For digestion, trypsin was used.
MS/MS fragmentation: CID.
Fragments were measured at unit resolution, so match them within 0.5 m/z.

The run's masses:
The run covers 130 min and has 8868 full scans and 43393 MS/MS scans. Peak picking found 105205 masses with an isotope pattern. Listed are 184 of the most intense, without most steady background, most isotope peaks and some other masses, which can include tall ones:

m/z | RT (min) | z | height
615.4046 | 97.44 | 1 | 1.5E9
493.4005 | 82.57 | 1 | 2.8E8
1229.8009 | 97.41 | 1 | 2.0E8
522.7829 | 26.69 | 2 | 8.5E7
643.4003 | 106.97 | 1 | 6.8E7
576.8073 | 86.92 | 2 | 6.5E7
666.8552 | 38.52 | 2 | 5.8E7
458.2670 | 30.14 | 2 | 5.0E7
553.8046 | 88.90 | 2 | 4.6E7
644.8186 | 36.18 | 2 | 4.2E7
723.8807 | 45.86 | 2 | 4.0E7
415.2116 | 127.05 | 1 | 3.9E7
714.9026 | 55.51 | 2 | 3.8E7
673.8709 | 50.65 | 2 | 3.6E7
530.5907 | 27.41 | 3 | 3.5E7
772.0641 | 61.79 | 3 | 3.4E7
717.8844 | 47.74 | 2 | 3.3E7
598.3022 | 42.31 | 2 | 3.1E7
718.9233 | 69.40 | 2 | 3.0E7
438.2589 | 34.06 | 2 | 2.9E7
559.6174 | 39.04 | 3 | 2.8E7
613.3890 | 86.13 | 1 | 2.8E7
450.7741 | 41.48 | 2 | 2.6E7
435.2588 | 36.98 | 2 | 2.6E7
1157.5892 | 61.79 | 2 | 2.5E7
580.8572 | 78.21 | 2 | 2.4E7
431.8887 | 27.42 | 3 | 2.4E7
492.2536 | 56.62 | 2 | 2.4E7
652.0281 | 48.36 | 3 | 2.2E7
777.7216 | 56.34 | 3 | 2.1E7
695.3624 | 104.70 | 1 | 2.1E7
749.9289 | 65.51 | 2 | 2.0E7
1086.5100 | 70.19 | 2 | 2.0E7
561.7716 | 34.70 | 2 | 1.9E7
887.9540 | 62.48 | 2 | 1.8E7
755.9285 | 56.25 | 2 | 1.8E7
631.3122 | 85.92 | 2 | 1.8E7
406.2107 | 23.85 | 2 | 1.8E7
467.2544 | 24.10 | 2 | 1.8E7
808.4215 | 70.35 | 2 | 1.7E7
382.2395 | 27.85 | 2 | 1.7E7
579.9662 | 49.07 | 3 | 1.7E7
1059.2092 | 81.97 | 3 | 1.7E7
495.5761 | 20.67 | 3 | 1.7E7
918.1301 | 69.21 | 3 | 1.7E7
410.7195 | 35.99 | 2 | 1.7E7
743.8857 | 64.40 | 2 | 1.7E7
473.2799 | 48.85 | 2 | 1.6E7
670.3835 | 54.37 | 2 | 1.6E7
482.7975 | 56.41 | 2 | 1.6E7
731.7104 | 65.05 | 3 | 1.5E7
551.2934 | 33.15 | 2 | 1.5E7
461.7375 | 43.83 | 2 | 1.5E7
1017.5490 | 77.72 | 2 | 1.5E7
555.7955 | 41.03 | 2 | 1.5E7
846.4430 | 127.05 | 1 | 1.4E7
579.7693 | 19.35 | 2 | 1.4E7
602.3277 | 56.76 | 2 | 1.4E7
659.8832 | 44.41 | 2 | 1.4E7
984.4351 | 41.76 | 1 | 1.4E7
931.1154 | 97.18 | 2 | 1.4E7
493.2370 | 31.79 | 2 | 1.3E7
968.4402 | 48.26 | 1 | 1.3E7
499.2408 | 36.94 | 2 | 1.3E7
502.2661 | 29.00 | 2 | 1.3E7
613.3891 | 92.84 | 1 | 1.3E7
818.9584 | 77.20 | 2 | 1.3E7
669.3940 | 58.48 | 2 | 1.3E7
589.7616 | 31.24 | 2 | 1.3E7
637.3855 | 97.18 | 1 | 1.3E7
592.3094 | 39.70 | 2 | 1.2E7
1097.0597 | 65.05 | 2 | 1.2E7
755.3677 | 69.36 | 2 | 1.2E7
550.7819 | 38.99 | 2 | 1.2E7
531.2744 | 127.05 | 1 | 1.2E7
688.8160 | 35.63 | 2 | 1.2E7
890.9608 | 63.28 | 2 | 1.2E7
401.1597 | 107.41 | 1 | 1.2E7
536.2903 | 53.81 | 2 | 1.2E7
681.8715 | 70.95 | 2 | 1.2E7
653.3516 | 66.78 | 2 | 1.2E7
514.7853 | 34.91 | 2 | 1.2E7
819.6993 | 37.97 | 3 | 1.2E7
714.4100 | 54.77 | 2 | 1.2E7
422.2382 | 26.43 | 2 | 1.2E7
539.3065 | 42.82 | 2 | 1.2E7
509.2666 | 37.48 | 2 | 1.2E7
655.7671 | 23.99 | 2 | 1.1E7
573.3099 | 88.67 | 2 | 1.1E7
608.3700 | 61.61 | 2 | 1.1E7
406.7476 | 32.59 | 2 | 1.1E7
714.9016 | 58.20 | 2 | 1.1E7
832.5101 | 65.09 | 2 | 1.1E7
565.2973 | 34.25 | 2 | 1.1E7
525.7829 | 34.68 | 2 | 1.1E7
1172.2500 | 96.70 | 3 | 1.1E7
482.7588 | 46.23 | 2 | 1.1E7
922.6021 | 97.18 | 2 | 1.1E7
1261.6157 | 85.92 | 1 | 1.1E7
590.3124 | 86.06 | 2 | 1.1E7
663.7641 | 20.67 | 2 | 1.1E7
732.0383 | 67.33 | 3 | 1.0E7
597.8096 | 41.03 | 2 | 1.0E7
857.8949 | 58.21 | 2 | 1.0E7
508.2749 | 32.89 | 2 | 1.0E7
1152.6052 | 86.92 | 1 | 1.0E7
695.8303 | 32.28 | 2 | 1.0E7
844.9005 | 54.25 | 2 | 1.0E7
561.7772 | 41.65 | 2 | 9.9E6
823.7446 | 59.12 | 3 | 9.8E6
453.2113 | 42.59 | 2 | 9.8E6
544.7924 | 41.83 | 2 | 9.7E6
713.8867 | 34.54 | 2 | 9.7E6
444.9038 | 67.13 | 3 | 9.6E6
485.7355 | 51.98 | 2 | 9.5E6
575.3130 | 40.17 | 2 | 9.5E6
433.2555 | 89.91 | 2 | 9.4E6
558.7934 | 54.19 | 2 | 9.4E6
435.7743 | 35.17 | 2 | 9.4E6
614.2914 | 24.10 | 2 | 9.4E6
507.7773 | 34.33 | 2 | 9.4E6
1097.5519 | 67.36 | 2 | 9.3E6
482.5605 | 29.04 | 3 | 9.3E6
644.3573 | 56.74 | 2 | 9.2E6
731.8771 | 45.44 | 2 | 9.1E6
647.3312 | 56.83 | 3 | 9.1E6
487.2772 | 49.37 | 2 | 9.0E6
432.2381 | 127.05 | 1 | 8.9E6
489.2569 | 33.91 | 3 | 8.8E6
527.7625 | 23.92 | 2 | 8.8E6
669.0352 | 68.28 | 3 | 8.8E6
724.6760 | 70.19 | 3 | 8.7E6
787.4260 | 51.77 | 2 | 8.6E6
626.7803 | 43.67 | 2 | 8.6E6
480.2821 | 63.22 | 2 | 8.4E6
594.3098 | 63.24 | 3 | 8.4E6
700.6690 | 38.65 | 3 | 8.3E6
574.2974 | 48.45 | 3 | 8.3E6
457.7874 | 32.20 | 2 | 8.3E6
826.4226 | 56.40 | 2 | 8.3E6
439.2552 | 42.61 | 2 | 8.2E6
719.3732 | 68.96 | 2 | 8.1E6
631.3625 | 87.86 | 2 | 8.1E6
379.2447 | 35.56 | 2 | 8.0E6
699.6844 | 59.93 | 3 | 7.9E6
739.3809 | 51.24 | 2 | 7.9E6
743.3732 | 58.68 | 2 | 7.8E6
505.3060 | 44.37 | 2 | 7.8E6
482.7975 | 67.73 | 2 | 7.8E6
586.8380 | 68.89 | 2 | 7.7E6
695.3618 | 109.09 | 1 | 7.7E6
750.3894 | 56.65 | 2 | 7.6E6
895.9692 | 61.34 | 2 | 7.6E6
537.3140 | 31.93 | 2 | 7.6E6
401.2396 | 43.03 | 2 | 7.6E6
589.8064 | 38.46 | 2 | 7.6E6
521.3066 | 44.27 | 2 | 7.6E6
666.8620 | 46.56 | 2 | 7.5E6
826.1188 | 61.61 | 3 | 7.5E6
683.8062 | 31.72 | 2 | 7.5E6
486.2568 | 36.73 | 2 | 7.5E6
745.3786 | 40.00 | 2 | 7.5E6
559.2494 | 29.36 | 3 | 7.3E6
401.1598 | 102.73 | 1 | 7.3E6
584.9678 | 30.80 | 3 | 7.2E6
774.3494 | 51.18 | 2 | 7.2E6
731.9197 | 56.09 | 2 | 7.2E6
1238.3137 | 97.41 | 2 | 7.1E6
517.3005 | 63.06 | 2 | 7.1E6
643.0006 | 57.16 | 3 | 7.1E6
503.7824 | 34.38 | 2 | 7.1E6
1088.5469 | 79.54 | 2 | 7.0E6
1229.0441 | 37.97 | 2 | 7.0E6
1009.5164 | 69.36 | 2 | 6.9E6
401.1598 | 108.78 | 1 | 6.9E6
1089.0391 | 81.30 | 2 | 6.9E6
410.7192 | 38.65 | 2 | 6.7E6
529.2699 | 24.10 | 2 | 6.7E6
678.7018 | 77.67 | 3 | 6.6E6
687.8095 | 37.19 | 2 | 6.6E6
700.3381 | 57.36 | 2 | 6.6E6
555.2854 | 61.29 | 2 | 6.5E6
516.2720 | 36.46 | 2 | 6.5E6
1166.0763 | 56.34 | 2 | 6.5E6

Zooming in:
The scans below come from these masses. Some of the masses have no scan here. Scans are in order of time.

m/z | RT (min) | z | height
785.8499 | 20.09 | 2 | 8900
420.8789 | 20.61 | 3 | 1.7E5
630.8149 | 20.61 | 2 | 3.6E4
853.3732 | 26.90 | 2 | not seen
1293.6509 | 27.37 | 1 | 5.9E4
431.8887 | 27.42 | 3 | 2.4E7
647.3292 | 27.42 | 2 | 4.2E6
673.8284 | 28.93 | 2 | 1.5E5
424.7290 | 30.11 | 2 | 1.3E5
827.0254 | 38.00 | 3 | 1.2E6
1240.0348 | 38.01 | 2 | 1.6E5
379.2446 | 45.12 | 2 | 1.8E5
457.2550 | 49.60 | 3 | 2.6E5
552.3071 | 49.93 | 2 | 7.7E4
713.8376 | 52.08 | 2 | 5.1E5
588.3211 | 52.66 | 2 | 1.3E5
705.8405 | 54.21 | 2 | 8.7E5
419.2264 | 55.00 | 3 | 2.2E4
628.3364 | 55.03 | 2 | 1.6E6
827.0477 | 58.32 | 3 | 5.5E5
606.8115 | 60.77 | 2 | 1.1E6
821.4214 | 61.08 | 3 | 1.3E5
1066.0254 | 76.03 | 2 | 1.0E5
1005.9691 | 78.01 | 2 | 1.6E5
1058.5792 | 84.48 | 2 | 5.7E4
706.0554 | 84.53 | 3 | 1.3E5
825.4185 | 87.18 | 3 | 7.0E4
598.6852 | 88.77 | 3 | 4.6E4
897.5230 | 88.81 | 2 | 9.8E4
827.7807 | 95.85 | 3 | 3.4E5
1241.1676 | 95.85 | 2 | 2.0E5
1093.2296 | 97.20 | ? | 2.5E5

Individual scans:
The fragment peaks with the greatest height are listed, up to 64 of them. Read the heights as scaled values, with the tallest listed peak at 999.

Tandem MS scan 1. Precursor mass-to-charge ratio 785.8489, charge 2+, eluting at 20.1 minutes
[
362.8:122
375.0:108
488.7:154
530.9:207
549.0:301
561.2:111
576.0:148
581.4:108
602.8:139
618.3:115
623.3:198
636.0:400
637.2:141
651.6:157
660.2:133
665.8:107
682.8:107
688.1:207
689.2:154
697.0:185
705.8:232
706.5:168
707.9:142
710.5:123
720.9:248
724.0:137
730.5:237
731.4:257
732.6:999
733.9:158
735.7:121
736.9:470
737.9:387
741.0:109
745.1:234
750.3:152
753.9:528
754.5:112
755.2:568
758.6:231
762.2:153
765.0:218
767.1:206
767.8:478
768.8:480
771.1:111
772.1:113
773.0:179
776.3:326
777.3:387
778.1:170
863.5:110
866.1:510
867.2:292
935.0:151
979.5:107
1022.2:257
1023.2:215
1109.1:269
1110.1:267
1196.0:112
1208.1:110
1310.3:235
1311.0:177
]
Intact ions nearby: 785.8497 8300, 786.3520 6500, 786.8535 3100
Peptide call: LM(+15.99)NSSGVTESGESEK
ID confidence: more likely than not, 65%
Peak assignments:
- 362.8: y3
- 375.0: b3
- 530.9: b5-18 or y5-18
- 549.0: y5 or b5
- 636.0: y6
- 637.2: y6 iso1
- 688.1: b7-17
- 765.0: y7
- 866.1: y8
- 867.2: y8 iso1
- 935.0: b9
- 1022.2: y10 or b10
- 1109.1: y11
- 1208.1: b12
- 1310.3: y13

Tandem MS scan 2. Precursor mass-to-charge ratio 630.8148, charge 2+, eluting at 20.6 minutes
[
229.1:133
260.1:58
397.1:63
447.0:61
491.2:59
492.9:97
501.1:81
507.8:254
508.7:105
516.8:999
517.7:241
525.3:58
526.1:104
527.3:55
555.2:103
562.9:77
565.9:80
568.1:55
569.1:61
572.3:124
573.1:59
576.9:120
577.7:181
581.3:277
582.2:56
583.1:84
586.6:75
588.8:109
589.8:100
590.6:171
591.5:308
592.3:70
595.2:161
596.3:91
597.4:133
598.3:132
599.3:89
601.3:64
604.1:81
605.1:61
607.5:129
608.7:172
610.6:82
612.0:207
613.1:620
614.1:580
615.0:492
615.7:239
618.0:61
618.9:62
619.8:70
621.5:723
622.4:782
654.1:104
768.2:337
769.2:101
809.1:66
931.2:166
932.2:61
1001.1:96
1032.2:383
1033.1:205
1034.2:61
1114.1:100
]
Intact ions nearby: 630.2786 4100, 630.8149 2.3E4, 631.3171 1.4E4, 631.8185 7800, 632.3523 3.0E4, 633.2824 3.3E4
Peptide call: VETYNQEHLK
ID confidence: almost certain, 99%
Peak assignments:
- 229.1: b2
- 260.1: y2
- 397.1: y3
- 492.9: b4
- 501.1: b8^2
- 516.8: y8^2
- 526.1: y4
- 581.3: y9^2
- 621.5: parent-18^2
- 654.1: y5
- 768.2: y6
- 769.2: y6 iso1
- 931.2: y7
- 932.2: y7 iso1
- 1001.1: b8
- 1032.2: y8
- 1033.1: y8 iso1

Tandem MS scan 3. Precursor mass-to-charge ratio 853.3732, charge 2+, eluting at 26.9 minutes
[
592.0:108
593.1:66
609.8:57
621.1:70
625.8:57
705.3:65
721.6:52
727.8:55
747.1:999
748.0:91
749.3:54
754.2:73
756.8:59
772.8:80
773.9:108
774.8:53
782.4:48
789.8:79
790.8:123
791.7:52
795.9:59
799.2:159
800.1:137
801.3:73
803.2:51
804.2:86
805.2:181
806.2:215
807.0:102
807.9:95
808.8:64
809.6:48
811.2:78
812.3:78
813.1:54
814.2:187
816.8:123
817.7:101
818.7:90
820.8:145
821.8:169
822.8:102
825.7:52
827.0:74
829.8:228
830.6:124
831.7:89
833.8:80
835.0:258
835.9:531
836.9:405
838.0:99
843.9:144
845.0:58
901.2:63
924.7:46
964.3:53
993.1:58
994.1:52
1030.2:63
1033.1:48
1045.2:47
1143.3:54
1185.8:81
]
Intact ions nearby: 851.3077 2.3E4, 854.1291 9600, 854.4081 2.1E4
Peptide call: SYDSDSSSATLTESQK
ID confidence: about even, 55%
Peak assignments:
- 592.0: y5
- 705.3: y6
- 806.2: y7
- 807.0: y7 iso1
- 964.3: y9

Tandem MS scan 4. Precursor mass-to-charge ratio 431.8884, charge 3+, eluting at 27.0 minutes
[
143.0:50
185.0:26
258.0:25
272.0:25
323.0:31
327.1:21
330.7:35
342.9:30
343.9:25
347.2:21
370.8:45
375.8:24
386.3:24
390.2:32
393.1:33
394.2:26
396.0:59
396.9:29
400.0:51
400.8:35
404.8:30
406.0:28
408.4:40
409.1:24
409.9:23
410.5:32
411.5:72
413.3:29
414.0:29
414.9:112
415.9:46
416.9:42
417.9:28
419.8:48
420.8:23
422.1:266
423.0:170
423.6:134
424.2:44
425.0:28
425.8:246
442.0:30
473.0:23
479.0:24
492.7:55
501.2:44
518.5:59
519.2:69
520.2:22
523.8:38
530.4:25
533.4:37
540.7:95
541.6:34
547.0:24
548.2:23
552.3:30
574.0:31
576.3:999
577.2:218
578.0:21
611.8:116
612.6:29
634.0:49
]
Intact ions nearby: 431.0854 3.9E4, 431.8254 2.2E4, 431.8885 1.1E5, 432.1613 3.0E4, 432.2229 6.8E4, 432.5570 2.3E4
Peptide call: AADGKPFVDVM(+15.99)K
ID confidence: highly likely, 95%
Peak assignments:
- 143.0: b2
- 258.0: b3
- 576.3: y10^2
- 611.8: y11^2

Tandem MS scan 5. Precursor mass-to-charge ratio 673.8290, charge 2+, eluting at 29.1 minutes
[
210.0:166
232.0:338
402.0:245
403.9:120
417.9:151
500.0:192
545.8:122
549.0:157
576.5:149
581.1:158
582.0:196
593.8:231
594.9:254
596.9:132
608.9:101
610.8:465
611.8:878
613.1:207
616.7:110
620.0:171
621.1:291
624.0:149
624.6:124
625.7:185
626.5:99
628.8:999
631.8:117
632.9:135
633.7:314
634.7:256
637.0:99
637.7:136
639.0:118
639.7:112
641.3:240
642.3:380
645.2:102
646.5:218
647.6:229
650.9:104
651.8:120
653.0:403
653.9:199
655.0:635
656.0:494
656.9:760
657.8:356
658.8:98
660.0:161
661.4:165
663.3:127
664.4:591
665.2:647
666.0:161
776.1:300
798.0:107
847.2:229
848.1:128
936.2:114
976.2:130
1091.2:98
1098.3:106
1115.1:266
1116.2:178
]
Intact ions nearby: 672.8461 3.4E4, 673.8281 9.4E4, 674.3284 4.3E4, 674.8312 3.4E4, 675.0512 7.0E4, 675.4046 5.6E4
Peptide call: NAANEAVQM(+15.99)GIGR
ID confidence: almost certain, 99%
Peak assignments:
- 232.0: y2
- 402.0: y4
- 500.0: b5
- 545.8: y10^2
- 549.0: y5
- 581.1: y11^2
- 616.7: y12^2
- 664.4: parent-18^2
- 776.1: y7
- 798.0: b8
- 847.2: y8
- 848.1: y8 iso1
- 976.2: y9
- 1098.3: b11-17
- 1115.1: b11
- 1116.2: b11 iso1

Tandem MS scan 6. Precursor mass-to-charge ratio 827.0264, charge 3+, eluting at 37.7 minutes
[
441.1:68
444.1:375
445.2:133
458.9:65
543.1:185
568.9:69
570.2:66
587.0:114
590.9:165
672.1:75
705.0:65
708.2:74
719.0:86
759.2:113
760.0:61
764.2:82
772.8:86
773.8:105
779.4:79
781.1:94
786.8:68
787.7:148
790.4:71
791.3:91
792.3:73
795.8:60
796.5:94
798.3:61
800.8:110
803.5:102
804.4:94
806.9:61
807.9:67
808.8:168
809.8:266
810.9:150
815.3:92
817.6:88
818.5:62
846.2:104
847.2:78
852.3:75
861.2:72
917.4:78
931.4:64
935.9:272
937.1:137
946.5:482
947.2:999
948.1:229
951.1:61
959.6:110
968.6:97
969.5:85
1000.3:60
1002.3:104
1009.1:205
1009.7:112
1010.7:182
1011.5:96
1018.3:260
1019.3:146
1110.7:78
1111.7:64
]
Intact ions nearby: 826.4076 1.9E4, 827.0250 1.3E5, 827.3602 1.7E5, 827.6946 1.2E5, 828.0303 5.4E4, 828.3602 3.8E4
Peptide call: EEAEQPTEEPAAEEASSEVPAEK plus a sodium ion in place of a proton (+21.982 Da), site not determined
ID confidence: highly likely, 90%
Peak assignments:
- 444.1: y4
- 445.2: y4 iso1
- 458.9: b4
- 543.1: y5
- 587.0: b5
- 672.1: y6
- 759.2: y7
- 760.0: y7 iso1
- 772.8: b14-18^2 or y15^2
- 817.6: b15^2
- 846.2: y8
- 917.4: y9
- 947.2: y18^2
- 968.6: b18^2
- 1010.7: y19^2
- 1018.3: b19^2
- 1110.7: y21^2

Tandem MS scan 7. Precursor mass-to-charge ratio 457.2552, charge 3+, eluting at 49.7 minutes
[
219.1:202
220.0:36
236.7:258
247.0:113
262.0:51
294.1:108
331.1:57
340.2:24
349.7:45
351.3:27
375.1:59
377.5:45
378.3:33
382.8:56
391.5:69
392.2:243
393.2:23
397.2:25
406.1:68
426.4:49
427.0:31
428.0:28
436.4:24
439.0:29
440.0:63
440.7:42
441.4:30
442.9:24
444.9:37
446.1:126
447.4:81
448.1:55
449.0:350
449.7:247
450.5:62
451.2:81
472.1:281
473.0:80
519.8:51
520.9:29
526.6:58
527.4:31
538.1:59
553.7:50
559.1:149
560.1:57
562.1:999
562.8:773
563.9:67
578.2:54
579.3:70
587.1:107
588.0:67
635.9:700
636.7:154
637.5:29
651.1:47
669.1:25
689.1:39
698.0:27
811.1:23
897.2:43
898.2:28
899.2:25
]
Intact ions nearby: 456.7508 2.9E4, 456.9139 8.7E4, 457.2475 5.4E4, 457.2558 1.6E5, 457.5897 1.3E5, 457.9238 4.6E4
Peptide call: VFAHQDILDLAK
ID confidence: about even, 45%
Other possibilities: C(+57.02)LPQAKLSPSLR (less likely, 10%)
Different peptides fit this precursor.
Peak assignments under the best match:
- 219.1: a2
- 247.0: b2
- 331.1: y3
- 446.1: y4
- 449.7: y8-17^2 or y8-18^2
- 451.2: parent-18^3
- 559.1: y5
- 560.1: y5 iso1
- 562.1: y10^2
- 635.9: y11^2

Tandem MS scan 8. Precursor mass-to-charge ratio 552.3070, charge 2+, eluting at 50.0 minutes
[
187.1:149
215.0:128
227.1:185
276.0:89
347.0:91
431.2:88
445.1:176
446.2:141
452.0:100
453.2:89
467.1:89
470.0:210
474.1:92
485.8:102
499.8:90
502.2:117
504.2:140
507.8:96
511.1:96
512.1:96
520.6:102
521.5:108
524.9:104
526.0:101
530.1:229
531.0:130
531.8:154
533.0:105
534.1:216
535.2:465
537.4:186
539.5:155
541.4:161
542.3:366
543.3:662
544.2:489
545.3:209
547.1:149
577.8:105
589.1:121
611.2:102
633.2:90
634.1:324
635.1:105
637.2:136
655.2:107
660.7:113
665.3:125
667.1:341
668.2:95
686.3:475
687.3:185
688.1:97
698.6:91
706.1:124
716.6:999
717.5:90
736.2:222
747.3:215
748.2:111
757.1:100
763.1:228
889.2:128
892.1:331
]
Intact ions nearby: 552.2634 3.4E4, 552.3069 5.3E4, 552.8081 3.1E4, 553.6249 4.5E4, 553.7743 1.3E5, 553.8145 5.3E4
Peptide call: GEGLLSSLATR
ID confidence: highly likely, 95%
Peak assignments:
- 276.0: y2
- 347.0: y3
- 470.0: b5
- 530.1: y5-17
- 543.3: parent-18^2
- 547.1: y5
- 634.1: y6
- 635.1: y6 iso1
- 747.3: y7
- 748.2: y7 iso1

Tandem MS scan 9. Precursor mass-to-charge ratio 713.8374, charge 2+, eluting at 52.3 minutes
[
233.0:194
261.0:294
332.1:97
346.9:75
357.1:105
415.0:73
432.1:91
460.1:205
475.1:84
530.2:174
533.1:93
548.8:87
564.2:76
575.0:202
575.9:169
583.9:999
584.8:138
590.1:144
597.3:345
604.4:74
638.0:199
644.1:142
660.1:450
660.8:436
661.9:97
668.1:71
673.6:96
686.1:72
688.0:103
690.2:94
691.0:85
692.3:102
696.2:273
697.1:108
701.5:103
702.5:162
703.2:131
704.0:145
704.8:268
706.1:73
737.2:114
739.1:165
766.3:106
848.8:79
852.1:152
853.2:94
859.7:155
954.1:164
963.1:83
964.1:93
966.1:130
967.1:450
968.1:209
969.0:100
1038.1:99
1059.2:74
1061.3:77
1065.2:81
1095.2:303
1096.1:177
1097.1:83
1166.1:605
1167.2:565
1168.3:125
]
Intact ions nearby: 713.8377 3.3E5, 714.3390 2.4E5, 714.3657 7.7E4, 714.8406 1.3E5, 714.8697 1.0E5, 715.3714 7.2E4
Peptide call: FIAGADDFGC(+57.02)P(+15.99)LK
ID confidence: more likely than not, 70%
Peak assignments:
- 233.0: a2
- 261.0: b2
- 332.1: b3
- 460.1: b5
- 533.1: y4
- 575.0: b6
- 583.9: y11^2
- 590.1: y5
- 690.2: b7
- 704.8: parent-18^2
- 737.2: y6
- 852.1: y7
- 853.2: y7 iso1
- 967.1: y8
- 968.1: y8 iso1
- 1038.1: y9
- 1095.2: y10
- 1096.1: y10 iso1
- 1166.1: y11

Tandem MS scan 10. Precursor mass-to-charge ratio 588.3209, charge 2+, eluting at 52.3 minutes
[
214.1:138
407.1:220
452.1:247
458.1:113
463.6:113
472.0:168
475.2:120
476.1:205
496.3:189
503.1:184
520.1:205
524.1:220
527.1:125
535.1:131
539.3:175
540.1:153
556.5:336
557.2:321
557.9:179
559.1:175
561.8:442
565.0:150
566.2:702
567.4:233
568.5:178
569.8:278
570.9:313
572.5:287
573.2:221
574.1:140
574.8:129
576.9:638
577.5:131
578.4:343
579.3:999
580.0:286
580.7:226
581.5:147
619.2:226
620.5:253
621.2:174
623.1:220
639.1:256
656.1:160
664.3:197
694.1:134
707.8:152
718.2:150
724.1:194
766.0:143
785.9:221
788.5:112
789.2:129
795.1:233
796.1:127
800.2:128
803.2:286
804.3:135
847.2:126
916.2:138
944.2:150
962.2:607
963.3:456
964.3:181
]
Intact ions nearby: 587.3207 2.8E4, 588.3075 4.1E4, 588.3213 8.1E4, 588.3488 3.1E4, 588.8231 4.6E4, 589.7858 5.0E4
Peptide call: NVDEVVLM(+15.99)LK
ID confidence: almost certain, 99%
Peak assignments:
- 214.1: b2
- 407.1: y3
- 458.1: b4
- 503.1: y4-17
- 520.1: y4
- 579.3: parent-18^2
- 619.2: y5
- 639.1: b6-17
- 656.1: b6
- 718.2: y6
- 847.2: y7
- 916.2: b8
- 962.2: y8
- 963.3: y8 iso1

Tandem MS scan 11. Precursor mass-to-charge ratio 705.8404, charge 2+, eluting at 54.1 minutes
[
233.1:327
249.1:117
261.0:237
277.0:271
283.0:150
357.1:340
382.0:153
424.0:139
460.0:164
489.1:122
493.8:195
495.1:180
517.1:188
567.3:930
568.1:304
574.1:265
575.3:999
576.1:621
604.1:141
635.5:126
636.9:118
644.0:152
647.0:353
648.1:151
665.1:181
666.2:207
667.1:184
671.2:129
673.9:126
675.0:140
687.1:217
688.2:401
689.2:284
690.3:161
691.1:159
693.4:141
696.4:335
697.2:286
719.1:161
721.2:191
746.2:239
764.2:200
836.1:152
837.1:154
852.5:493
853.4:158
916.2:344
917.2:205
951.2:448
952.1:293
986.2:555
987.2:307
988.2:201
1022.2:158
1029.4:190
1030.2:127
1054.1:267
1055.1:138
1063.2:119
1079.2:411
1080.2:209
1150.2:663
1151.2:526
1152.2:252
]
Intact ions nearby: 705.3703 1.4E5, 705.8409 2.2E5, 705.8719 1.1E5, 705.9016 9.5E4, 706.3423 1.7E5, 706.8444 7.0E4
Peptide call: FIAGADDFGC(+57.02)PLK
ID confidence: almost certain, 99%
Peak assignments:
- 233.1: a2
- 261.0: b2
- 357.1: y3
- 460.0: b5
- 517.1: y4
- 574.1: y5
- 696.4: parent-18^2
- 721.2: y6
- 836.1: y7
- 837.1: b8
- 951.2: y8
- 952.1: y8 iso1
- 1022.2: y9
- 1054.1: b10
- 1055.1: b10 iso1
- 1079.2: y10
- 1080.2: y10 iso1
- 1150.2: y11

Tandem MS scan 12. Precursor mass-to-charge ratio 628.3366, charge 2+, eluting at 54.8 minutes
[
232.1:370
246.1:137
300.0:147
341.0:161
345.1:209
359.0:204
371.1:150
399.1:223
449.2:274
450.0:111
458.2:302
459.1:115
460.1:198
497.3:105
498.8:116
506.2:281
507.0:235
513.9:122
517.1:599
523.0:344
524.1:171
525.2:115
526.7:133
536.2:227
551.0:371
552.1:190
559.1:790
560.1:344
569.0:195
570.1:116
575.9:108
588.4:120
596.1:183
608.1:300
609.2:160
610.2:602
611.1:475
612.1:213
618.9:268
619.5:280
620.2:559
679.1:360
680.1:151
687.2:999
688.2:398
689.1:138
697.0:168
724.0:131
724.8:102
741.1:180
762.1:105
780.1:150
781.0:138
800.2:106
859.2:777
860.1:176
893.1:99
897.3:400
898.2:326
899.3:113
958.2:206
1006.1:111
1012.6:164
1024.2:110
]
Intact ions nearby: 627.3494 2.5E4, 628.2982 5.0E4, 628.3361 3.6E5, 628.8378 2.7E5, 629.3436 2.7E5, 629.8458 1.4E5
Peptide call: EDNPIGATLLGR
ID confidence: almost certain, 99%
Peak assignments:
- 232.1: y2
- 341.0: b3-18
- 345.1: y3
- 359.0: b3
- 449.2: y9^2
- 458.2: y4
- 459.1: y4 iso1
- 506.2: y10^2
- 551.0: b5-18
- 559.1: y5
- 560.1: y5 iso1
- 569.0: b5
- 608.1: b6-18
- 609.2: b6-18 iso1
- 679.1: b7-18
- 687.2: y7
- 688.2: y7 iso1
- 697.0: b7
- 780.1: b8-18
- 800.2: y8
- 897.3: y9
- 1024.2: b10

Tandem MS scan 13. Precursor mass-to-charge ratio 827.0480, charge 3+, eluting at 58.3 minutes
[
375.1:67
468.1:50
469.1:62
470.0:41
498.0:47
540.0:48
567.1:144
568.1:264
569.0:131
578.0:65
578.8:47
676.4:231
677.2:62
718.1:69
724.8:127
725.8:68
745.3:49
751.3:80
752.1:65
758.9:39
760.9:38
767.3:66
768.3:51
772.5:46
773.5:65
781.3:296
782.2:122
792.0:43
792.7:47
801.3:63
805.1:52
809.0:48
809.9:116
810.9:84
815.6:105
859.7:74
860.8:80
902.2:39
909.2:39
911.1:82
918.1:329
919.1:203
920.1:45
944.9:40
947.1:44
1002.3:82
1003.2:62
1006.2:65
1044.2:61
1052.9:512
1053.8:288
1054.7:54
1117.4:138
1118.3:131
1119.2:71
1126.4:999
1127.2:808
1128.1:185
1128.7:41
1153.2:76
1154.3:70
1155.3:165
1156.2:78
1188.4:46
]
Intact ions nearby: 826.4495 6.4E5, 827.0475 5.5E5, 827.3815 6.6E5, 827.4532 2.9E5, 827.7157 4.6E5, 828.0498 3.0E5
Peptide call: NLFTDAVNTDDKNIGYEGSYDK
ID confidence: almost certain, 99%
Peak assignments:
- 375.1: b3
- 724.8: b13^2
- 781.3: b14^2
- 809.9: b15^2
- 918.1: y8
- 919.1: y8 iso1
- 1002.3: y18^2
- 1052.9: y19^2
- 1117.4: y20-18^2
- 1126.4: y20^2

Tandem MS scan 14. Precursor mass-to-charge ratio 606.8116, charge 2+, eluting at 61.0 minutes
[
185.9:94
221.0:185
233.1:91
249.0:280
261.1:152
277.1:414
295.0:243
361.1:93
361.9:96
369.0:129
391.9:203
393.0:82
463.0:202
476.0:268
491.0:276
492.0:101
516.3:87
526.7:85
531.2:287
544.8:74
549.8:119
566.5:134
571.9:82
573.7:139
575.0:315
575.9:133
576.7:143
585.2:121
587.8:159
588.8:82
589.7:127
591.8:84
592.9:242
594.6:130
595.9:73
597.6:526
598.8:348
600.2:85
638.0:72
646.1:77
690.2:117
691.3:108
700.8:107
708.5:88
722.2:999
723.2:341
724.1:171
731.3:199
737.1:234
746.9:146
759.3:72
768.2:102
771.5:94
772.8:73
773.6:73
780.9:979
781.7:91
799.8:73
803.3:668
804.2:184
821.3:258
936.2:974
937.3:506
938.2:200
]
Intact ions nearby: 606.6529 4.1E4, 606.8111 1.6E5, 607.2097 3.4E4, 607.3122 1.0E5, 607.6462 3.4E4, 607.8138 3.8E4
Peptide call: FEDVFVDTLK
ID confidence: almost certain, 99%
Peak assignments:
- 249.0: a2
- 277.1: b2
- 361.1: y3
- 391.9: b3
- 463.0: a4
- 476.0: y4
- 491.0: b4
- 492.0: b4 iso1
- 575.0: y5
- 575.9: y5 iso1
- 597.6: parent-18^2
- 638.0: b5
- 722.2: y6
- 723.2: y6 iso1
- 737.1: b6
- 821.3: y7
- 936.2: y8
- 937.3: y8 iso1

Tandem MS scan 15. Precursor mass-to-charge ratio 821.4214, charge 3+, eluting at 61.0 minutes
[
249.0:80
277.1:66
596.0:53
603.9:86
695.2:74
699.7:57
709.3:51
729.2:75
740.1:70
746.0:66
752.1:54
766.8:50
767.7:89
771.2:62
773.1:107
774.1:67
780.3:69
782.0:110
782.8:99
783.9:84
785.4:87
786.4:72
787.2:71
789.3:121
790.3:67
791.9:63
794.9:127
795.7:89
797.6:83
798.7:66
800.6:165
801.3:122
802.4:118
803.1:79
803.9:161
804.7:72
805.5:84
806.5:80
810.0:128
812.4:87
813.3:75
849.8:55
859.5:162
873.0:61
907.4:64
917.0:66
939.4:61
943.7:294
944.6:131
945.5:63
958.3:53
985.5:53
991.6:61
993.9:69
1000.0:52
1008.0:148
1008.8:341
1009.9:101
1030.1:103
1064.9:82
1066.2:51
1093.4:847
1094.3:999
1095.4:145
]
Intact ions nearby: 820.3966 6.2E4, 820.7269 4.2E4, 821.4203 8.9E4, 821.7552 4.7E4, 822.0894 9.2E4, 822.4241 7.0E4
Peptide call: YIGLEGLDVISTQDM(+15.99)KPVPADGK
ID confidence: highly likely, 90%
Peak assignments:
- 277.1: b2
- 752.1: y14^2
- 1008.8: y19^2
- 1064.9: y20^2
- 1093.4: y21^2

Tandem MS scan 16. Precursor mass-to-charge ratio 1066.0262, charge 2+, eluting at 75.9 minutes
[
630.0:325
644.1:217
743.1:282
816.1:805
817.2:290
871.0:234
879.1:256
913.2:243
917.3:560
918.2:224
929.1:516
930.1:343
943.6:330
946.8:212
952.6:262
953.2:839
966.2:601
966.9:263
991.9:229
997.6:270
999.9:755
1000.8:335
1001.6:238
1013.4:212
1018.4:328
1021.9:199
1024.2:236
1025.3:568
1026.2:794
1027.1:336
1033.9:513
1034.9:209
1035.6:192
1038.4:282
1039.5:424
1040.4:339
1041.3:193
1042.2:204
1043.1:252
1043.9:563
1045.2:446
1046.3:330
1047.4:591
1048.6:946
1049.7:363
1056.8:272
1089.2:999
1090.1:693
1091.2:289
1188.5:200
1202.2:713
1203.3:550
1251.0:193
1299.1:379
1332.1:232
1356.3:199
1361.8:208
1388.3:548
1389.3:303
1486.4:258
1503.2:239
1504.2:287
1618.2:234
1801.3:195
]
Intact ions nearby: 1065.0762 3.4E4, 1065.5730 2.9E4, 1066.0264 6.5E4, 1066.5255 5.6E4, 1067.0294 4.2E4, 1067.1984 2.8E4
Peptide call: LLASGADDGEIC(+57.02)IWDLASPK
ID confidence: almost certain, 99%
Peak assignments:
- 630.0: y6
- 743.1: b8
- 816.1: y7
- 817.2: y7 iso1
- 917.3: y17^2
- 929.1: b10
- 930.1: b10 iso1
- 952.6: y18^2
- 1024.2: b11-18
- 1042.2: b11
- 1056.8: parent-18^2
- 1089.2: y9
- 1090.1: y9 iso1
- 1202.2: y10 or b12
- 1388.3: y12
- 1389.3: y12 iso1
- 1486.4: y13-17

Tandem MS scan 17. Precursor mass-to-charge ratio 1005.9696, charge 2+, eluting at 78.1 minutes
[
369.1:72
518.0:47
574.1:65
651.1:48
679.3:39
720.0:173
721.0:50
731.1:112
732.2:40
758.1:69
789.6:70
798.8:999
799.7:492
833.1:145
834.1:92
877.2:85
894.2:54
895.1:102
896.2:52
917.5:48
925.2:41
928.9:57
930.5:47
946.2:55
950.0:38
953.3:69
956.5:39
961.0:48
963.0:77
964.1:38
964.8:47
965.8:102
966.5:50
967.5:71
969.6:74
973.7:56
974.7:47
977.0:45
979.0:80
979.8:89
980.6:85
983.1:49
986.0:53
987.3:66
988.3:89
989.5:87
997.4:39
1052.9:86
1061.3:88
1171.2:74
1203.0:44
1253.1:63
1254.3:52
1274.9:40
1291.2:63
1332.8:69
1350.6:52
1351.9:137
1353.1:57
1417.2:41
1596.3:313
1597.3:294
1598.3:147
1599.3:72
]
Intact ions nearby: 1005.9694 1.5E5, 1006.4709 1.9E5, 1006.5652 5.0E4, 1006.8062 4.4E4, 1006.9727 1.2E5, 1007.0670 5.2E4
Peptide call: EEGVPFGSFDILSDDEVR
ID confidence: highly likely, 90%
Peak assignments:
- 518.0: y4
- 720.0: y6
- 721.0: y6 iso1
- 798.8: y14^2
- 833.1: y7
- 834.1: y7 iso1
- 877.2: y16^2
- 946.2: y8
- 950.0: b9
- 1061.3: y9
- 1291.2: b12
- 1596.3: y14
- 1597.3: y14 iso1

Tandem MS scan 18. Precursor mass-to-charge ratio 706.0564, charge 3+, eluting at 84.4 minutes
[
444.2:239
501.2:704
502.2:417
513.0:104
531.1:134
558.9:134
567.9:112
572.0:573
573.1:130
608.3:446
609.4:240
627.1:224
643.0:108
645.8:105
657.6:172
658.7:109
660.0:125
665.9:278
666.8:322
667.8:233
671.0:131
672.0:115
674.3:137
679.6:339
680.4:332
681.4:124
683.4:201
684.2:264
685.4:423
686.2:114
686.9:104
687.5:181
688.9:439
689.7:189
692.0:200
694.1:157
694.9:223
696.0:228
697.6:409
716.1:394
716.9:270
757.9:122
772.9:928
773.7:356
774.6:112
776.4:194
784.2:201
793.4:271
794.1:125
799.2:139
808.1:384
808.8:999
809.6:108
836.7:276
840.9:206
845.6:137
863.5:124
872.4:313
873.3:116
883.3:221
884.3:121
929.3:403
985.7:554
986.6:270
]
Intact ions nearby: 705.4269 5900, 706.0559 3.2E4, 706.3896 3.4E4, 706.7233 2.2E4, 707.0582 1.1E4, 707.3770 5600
Peptide call: SQDTVAGDGTTTVVVLAGALLK
ID confidence: highly likely, 90%
Peak assignments:
- 444.2: y4
- 501.2: y5
- 531.1: b5
- 567.9: b12^2
- 608.3: b13-18^2
- 666.8: b14^2
- 685.4: y7
- 716.1: b15^2
- 757.9: y16^2
- 772.9: b16^2
- 793.4: y17^2
- 808.8: b17^2
- 836.7: b18^2
- 872.4: b19^2
- 883.3: y9
- 884.3: y9 iso1
- 929.3: b20^2
- 985.7: b21^2

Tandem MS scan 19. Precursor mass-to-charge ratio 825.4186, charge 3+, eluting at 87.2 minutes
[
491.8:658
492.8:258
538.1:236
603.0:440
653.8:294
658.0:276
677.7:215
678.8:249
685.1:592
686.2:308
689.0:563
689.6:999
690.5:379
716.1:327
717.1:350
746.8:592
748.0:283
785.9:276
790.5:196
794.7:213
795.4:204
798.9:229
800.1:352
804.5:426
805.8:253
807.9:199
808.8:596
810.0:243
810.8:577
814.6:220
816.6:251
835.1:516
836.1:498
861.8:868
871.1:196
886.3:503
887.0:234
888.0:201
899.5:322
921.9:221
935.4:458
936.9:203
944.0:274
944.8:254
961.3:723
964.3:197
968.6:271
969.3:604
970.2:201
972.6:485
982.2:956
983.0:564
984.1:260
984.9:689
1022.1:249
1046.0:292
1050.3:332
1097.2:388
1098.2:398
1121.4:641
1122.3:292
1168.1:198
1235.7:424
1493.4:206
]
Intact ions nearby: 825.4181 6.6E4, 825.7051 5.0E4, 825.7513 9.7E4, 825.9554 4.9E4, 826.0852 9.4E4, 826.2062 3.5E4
Peptide call: IPLPEWVSQAGQADPSIFFTDR
ID confidence: highly likely, 90%
Peak assignments:
- 538.1: y4
- 653.8: b12^2
- 677.7: y12^2
- 685.1: y5
- 686.2: y5 iso1
- 689.6: b13^2
- 746.8: b14^2
- 795.4: b15^2
- 835.1: b7
- 886.3: b17-18^2
- 964.3: y8-18
- 969.3: b18^2
- 982.2: y8
- 983.0: y8 iso1
- 1050.3: b9
- 1097.2: y9
- 1121.4: b10
- 1122.3: b10 iso1
- 1168.1: y10

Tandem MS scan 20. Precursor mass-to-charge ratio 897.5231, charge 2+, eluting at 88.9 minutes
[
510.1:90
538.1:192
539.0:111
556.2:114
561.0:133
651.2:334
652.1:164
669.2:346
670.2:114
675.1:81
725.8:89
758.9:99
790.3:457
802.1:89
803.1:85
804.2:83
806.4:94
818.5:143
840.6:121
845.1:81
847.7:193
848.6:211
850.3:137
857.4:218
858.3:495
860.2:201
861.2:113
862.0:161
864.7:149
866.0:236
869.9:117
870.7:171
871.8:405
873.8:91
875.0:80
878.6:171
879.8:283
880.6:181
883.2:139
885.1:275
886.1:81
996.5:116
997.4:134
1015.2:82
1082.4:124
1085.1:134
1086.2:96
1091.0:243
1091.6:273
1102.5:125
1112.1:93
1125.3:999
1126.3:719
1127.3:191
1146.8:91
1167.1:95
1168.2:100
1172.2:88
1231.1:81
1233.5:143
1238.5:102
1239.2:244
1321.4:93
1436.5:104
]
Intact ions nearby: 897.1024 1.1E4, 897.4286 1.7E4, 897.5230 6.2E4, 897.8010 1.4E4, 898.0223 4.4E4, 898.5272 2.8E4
Peptide call: TIEVLLPLLQLSDSPR
ID confidence: highly likely, 90%
Peak assignments:
- 538.1: b5-18
- 556.2: b5
- 561.0: y5
- 651.2: b6-18
- 652.1: b6-18 iso1
- 669.2: b6
- 670.2: b6 iso1
- 725.8: y13^2
- 790.3: y14^2
- 802.1: y7
- 1102.5: b10-18
- 1125.3: y10
- 1126.3: y10 iso1
- 1233.5: b11
- 1238.5: y11

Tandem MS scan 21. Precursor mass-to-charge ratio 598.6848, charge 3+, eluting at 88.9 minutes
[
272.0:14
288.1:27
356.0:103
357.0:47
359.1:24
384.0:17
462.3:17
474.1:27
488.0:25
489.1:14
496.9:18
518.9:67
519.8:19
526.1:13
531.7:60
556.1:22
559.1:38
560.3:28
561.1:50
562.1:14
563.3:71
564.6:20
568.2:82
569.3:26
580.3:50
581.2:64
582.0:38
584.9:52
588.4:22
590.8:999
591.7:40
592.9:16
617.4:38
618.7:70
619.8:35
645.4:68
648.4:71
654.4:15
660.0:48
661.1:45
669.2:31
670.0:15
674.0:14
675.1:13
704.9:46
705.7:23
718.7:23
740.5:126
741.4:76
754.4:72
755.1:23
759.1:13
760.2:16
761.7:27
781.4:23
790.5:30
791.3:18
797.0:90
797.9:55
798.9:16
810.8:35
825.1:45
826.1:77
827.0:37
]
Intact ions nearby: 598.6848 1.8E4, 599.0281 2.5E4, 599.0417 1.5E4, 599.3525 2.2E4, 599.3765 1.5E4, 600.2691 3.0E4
Peptide call: TIEVLLPLLQLSDSPR
ID confidence: highly likely, 90%
Peak assignments:
- 359.1: y3
- 790.5: y14^2

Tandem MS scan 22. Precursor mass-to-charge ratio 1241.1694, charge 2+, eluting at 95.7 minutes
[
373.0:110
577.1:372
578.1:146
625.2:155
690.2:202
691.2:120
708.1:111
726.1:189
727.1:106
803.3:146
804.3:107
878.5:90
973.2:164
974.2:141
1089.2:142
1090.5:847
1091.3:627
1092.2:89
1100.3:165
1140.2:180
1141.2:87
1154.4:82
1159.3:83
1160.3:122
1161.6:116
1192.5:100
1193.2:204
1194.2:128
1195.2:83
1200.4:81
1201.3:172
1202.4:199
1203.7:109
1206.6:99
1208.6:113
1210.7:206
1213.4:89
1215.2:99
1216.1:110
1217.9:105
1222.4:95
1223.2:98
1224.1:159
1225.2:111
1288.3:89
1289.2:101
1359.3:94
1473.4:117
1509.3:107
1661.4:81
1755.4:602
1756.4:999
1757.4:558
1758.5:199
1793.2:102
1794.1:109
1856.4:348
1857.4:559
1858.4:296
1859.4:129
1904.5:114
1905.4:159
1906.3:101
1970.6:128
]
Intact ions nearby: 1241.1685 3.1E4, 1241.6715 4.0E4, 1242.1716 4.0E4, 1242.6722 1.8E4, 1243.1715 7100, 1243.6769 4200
Peptide call: SDVPIITPGELAEADGLLLGFPTR
ID confidence: almost certain, 99%
Peak assignments:
- 373.0: y3
- 577.1: y5
- 578.1: y5 iso1
- 625.2: b6
- 690.2: y6
- 691.2: y6 iso1
- 708.1: b7-18
- 726.1: b7
- 727.1: b7 iso1
- 803.3: y7
- 878.5: y17^2
- 973.2: y9
- 1090.5: y21^2
- 1140.2: y22^2
- 1159.3: y11
- 1288.3: y12
- 1359.3: y13

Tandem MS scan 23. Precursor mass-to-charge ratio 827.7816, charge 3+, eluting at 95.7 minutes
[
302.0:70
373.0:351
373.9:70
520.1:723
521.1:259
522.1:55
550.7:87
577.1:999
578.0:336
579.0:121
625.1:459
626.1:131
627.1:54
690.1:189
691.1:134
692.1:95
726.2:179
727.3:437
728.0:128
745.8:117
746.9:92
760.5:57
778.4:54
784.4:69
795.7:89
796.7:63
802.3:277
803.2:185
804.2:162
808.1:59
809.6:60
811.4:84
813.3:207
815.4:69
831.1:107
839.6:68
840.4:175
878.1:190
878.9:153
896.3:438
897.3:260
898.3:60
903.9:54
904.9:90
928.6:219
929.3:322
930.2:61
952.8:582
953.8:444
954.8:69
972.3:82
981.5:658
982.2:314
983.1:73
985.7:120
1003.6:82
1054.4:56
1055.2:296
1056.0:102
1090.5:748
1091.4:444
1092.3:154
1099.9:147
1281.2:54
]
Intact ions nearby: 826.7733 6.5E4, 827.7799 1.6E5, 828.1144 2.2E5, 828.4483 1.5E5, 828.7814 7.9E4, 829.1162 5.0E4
The same neutral mass as scan 22, in a different charge state and at about the same time. The peaks in common include that scan's b6, b7, y3, y5, y6, y17^2 and y21^2.
Peptide call: SDVPIITPGELAEADGLLLGFPTR
ID confidence: highly likely, 90%
Peak assignments:
- 302.0: b3
- 373.0: y3
- 373.9: y3 iso1
- 520.1: y4
- 521.1: y4 iso1
- 577.1: y5
- 578.0: y5 iso1
- 625.1: b6
- 626.1: b6 iso1
- 690.1: y6
- 726.2: b7
- 745.8: b15-18^2
- 878.1: y17^2
- 896.3: b18^2
- 929.3: y18^2
- 952.8: b19^2
- 972.3: b20-18^2
- 981.5: b20^2
- 985.7: y19^2
- 1055.2: b21^2
- 1090.5: y21^2

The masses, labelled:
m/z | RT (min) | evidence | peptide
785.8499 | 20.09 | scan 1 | LM(+15.99)NSSGVTESGESEK (uncertain)
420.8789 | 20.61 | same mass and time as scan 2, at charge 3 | VETYNQEHLK
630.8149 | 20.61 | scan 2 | VETYNQEHLK
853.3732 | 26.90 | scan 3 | SYDSDSSSATLTESQK (uncertain)
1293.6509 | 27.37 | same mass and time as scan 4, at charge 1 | AADGKPFVDVM(+15.99)K
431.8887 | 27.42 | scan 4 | AADGKPFVDVM(+15.99)K
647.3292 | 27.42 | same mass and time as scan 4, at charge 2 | AADGKPFVDVM(+15.99)K
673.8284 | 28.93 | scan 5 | NAANEAVQM(+15.99)GIGR
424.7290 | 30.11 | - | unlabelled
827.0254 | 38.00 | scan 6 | EEAEQPTEEPAAEEASSEVPAEK with a sodium ion in place of a proton (+21.982 Da) (unlocalised)
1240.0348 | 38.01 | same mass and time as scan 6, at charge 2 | EEAEQPTEEPAAEEASSEVPAEK, carrying a sodium ion in place of a proton (+21.982 Da) at an undetermined site
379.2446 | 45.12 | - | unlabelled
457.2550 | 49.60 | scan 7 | VFAHQDILDLAK (only a guess)
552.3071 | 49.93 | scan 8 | GEGLLSSLATR
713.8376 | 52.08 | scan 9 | FIAGADDFGC(+57.02)P(+15.99)LK (uncertain)
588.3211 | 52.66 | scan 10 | NVDEVVLM(+15.99)LK
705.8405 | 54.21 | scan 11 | FIAGADDFGC(+57.02)PLK
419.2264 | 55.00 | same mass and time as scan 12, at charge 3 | EDNPIGATLLGR
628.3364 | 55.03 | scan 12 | EDNPIGATLLGR
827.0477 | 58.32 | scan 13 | NLFTDAVNTDDKNIGYEGSYDK
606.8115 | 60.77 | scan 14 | FEDVFVDTLK
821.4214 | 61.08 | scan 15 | YIGLEGLDVISTQDM(+15.99)KPVPADGK
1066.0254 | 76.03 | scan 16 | LLASGADDGEIC(+57.02)IWDLASPK
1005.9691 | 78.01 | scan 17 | EEGVPFGSFDILSDDEVR
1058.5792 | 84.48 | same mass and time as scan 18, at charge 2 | SQDTVAGDGTTTVVVLAGALLK
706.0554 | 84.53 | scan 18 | SQDTVAGDGTTTVVVLAGALLK
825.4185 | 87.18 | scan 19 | IPLPEWVSQAGQADPSIFFTDR
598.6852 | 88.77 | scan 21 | TIEVLLPLLQLSDSPR
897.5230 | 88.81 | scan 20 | TIEVLLPLLQLSDSPR
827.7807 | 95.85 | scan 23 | SDVPIITPGELAEADGLLLGFPTR
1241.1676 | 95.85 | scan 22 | SDVPIITPGELAEADGLLLGFPTR
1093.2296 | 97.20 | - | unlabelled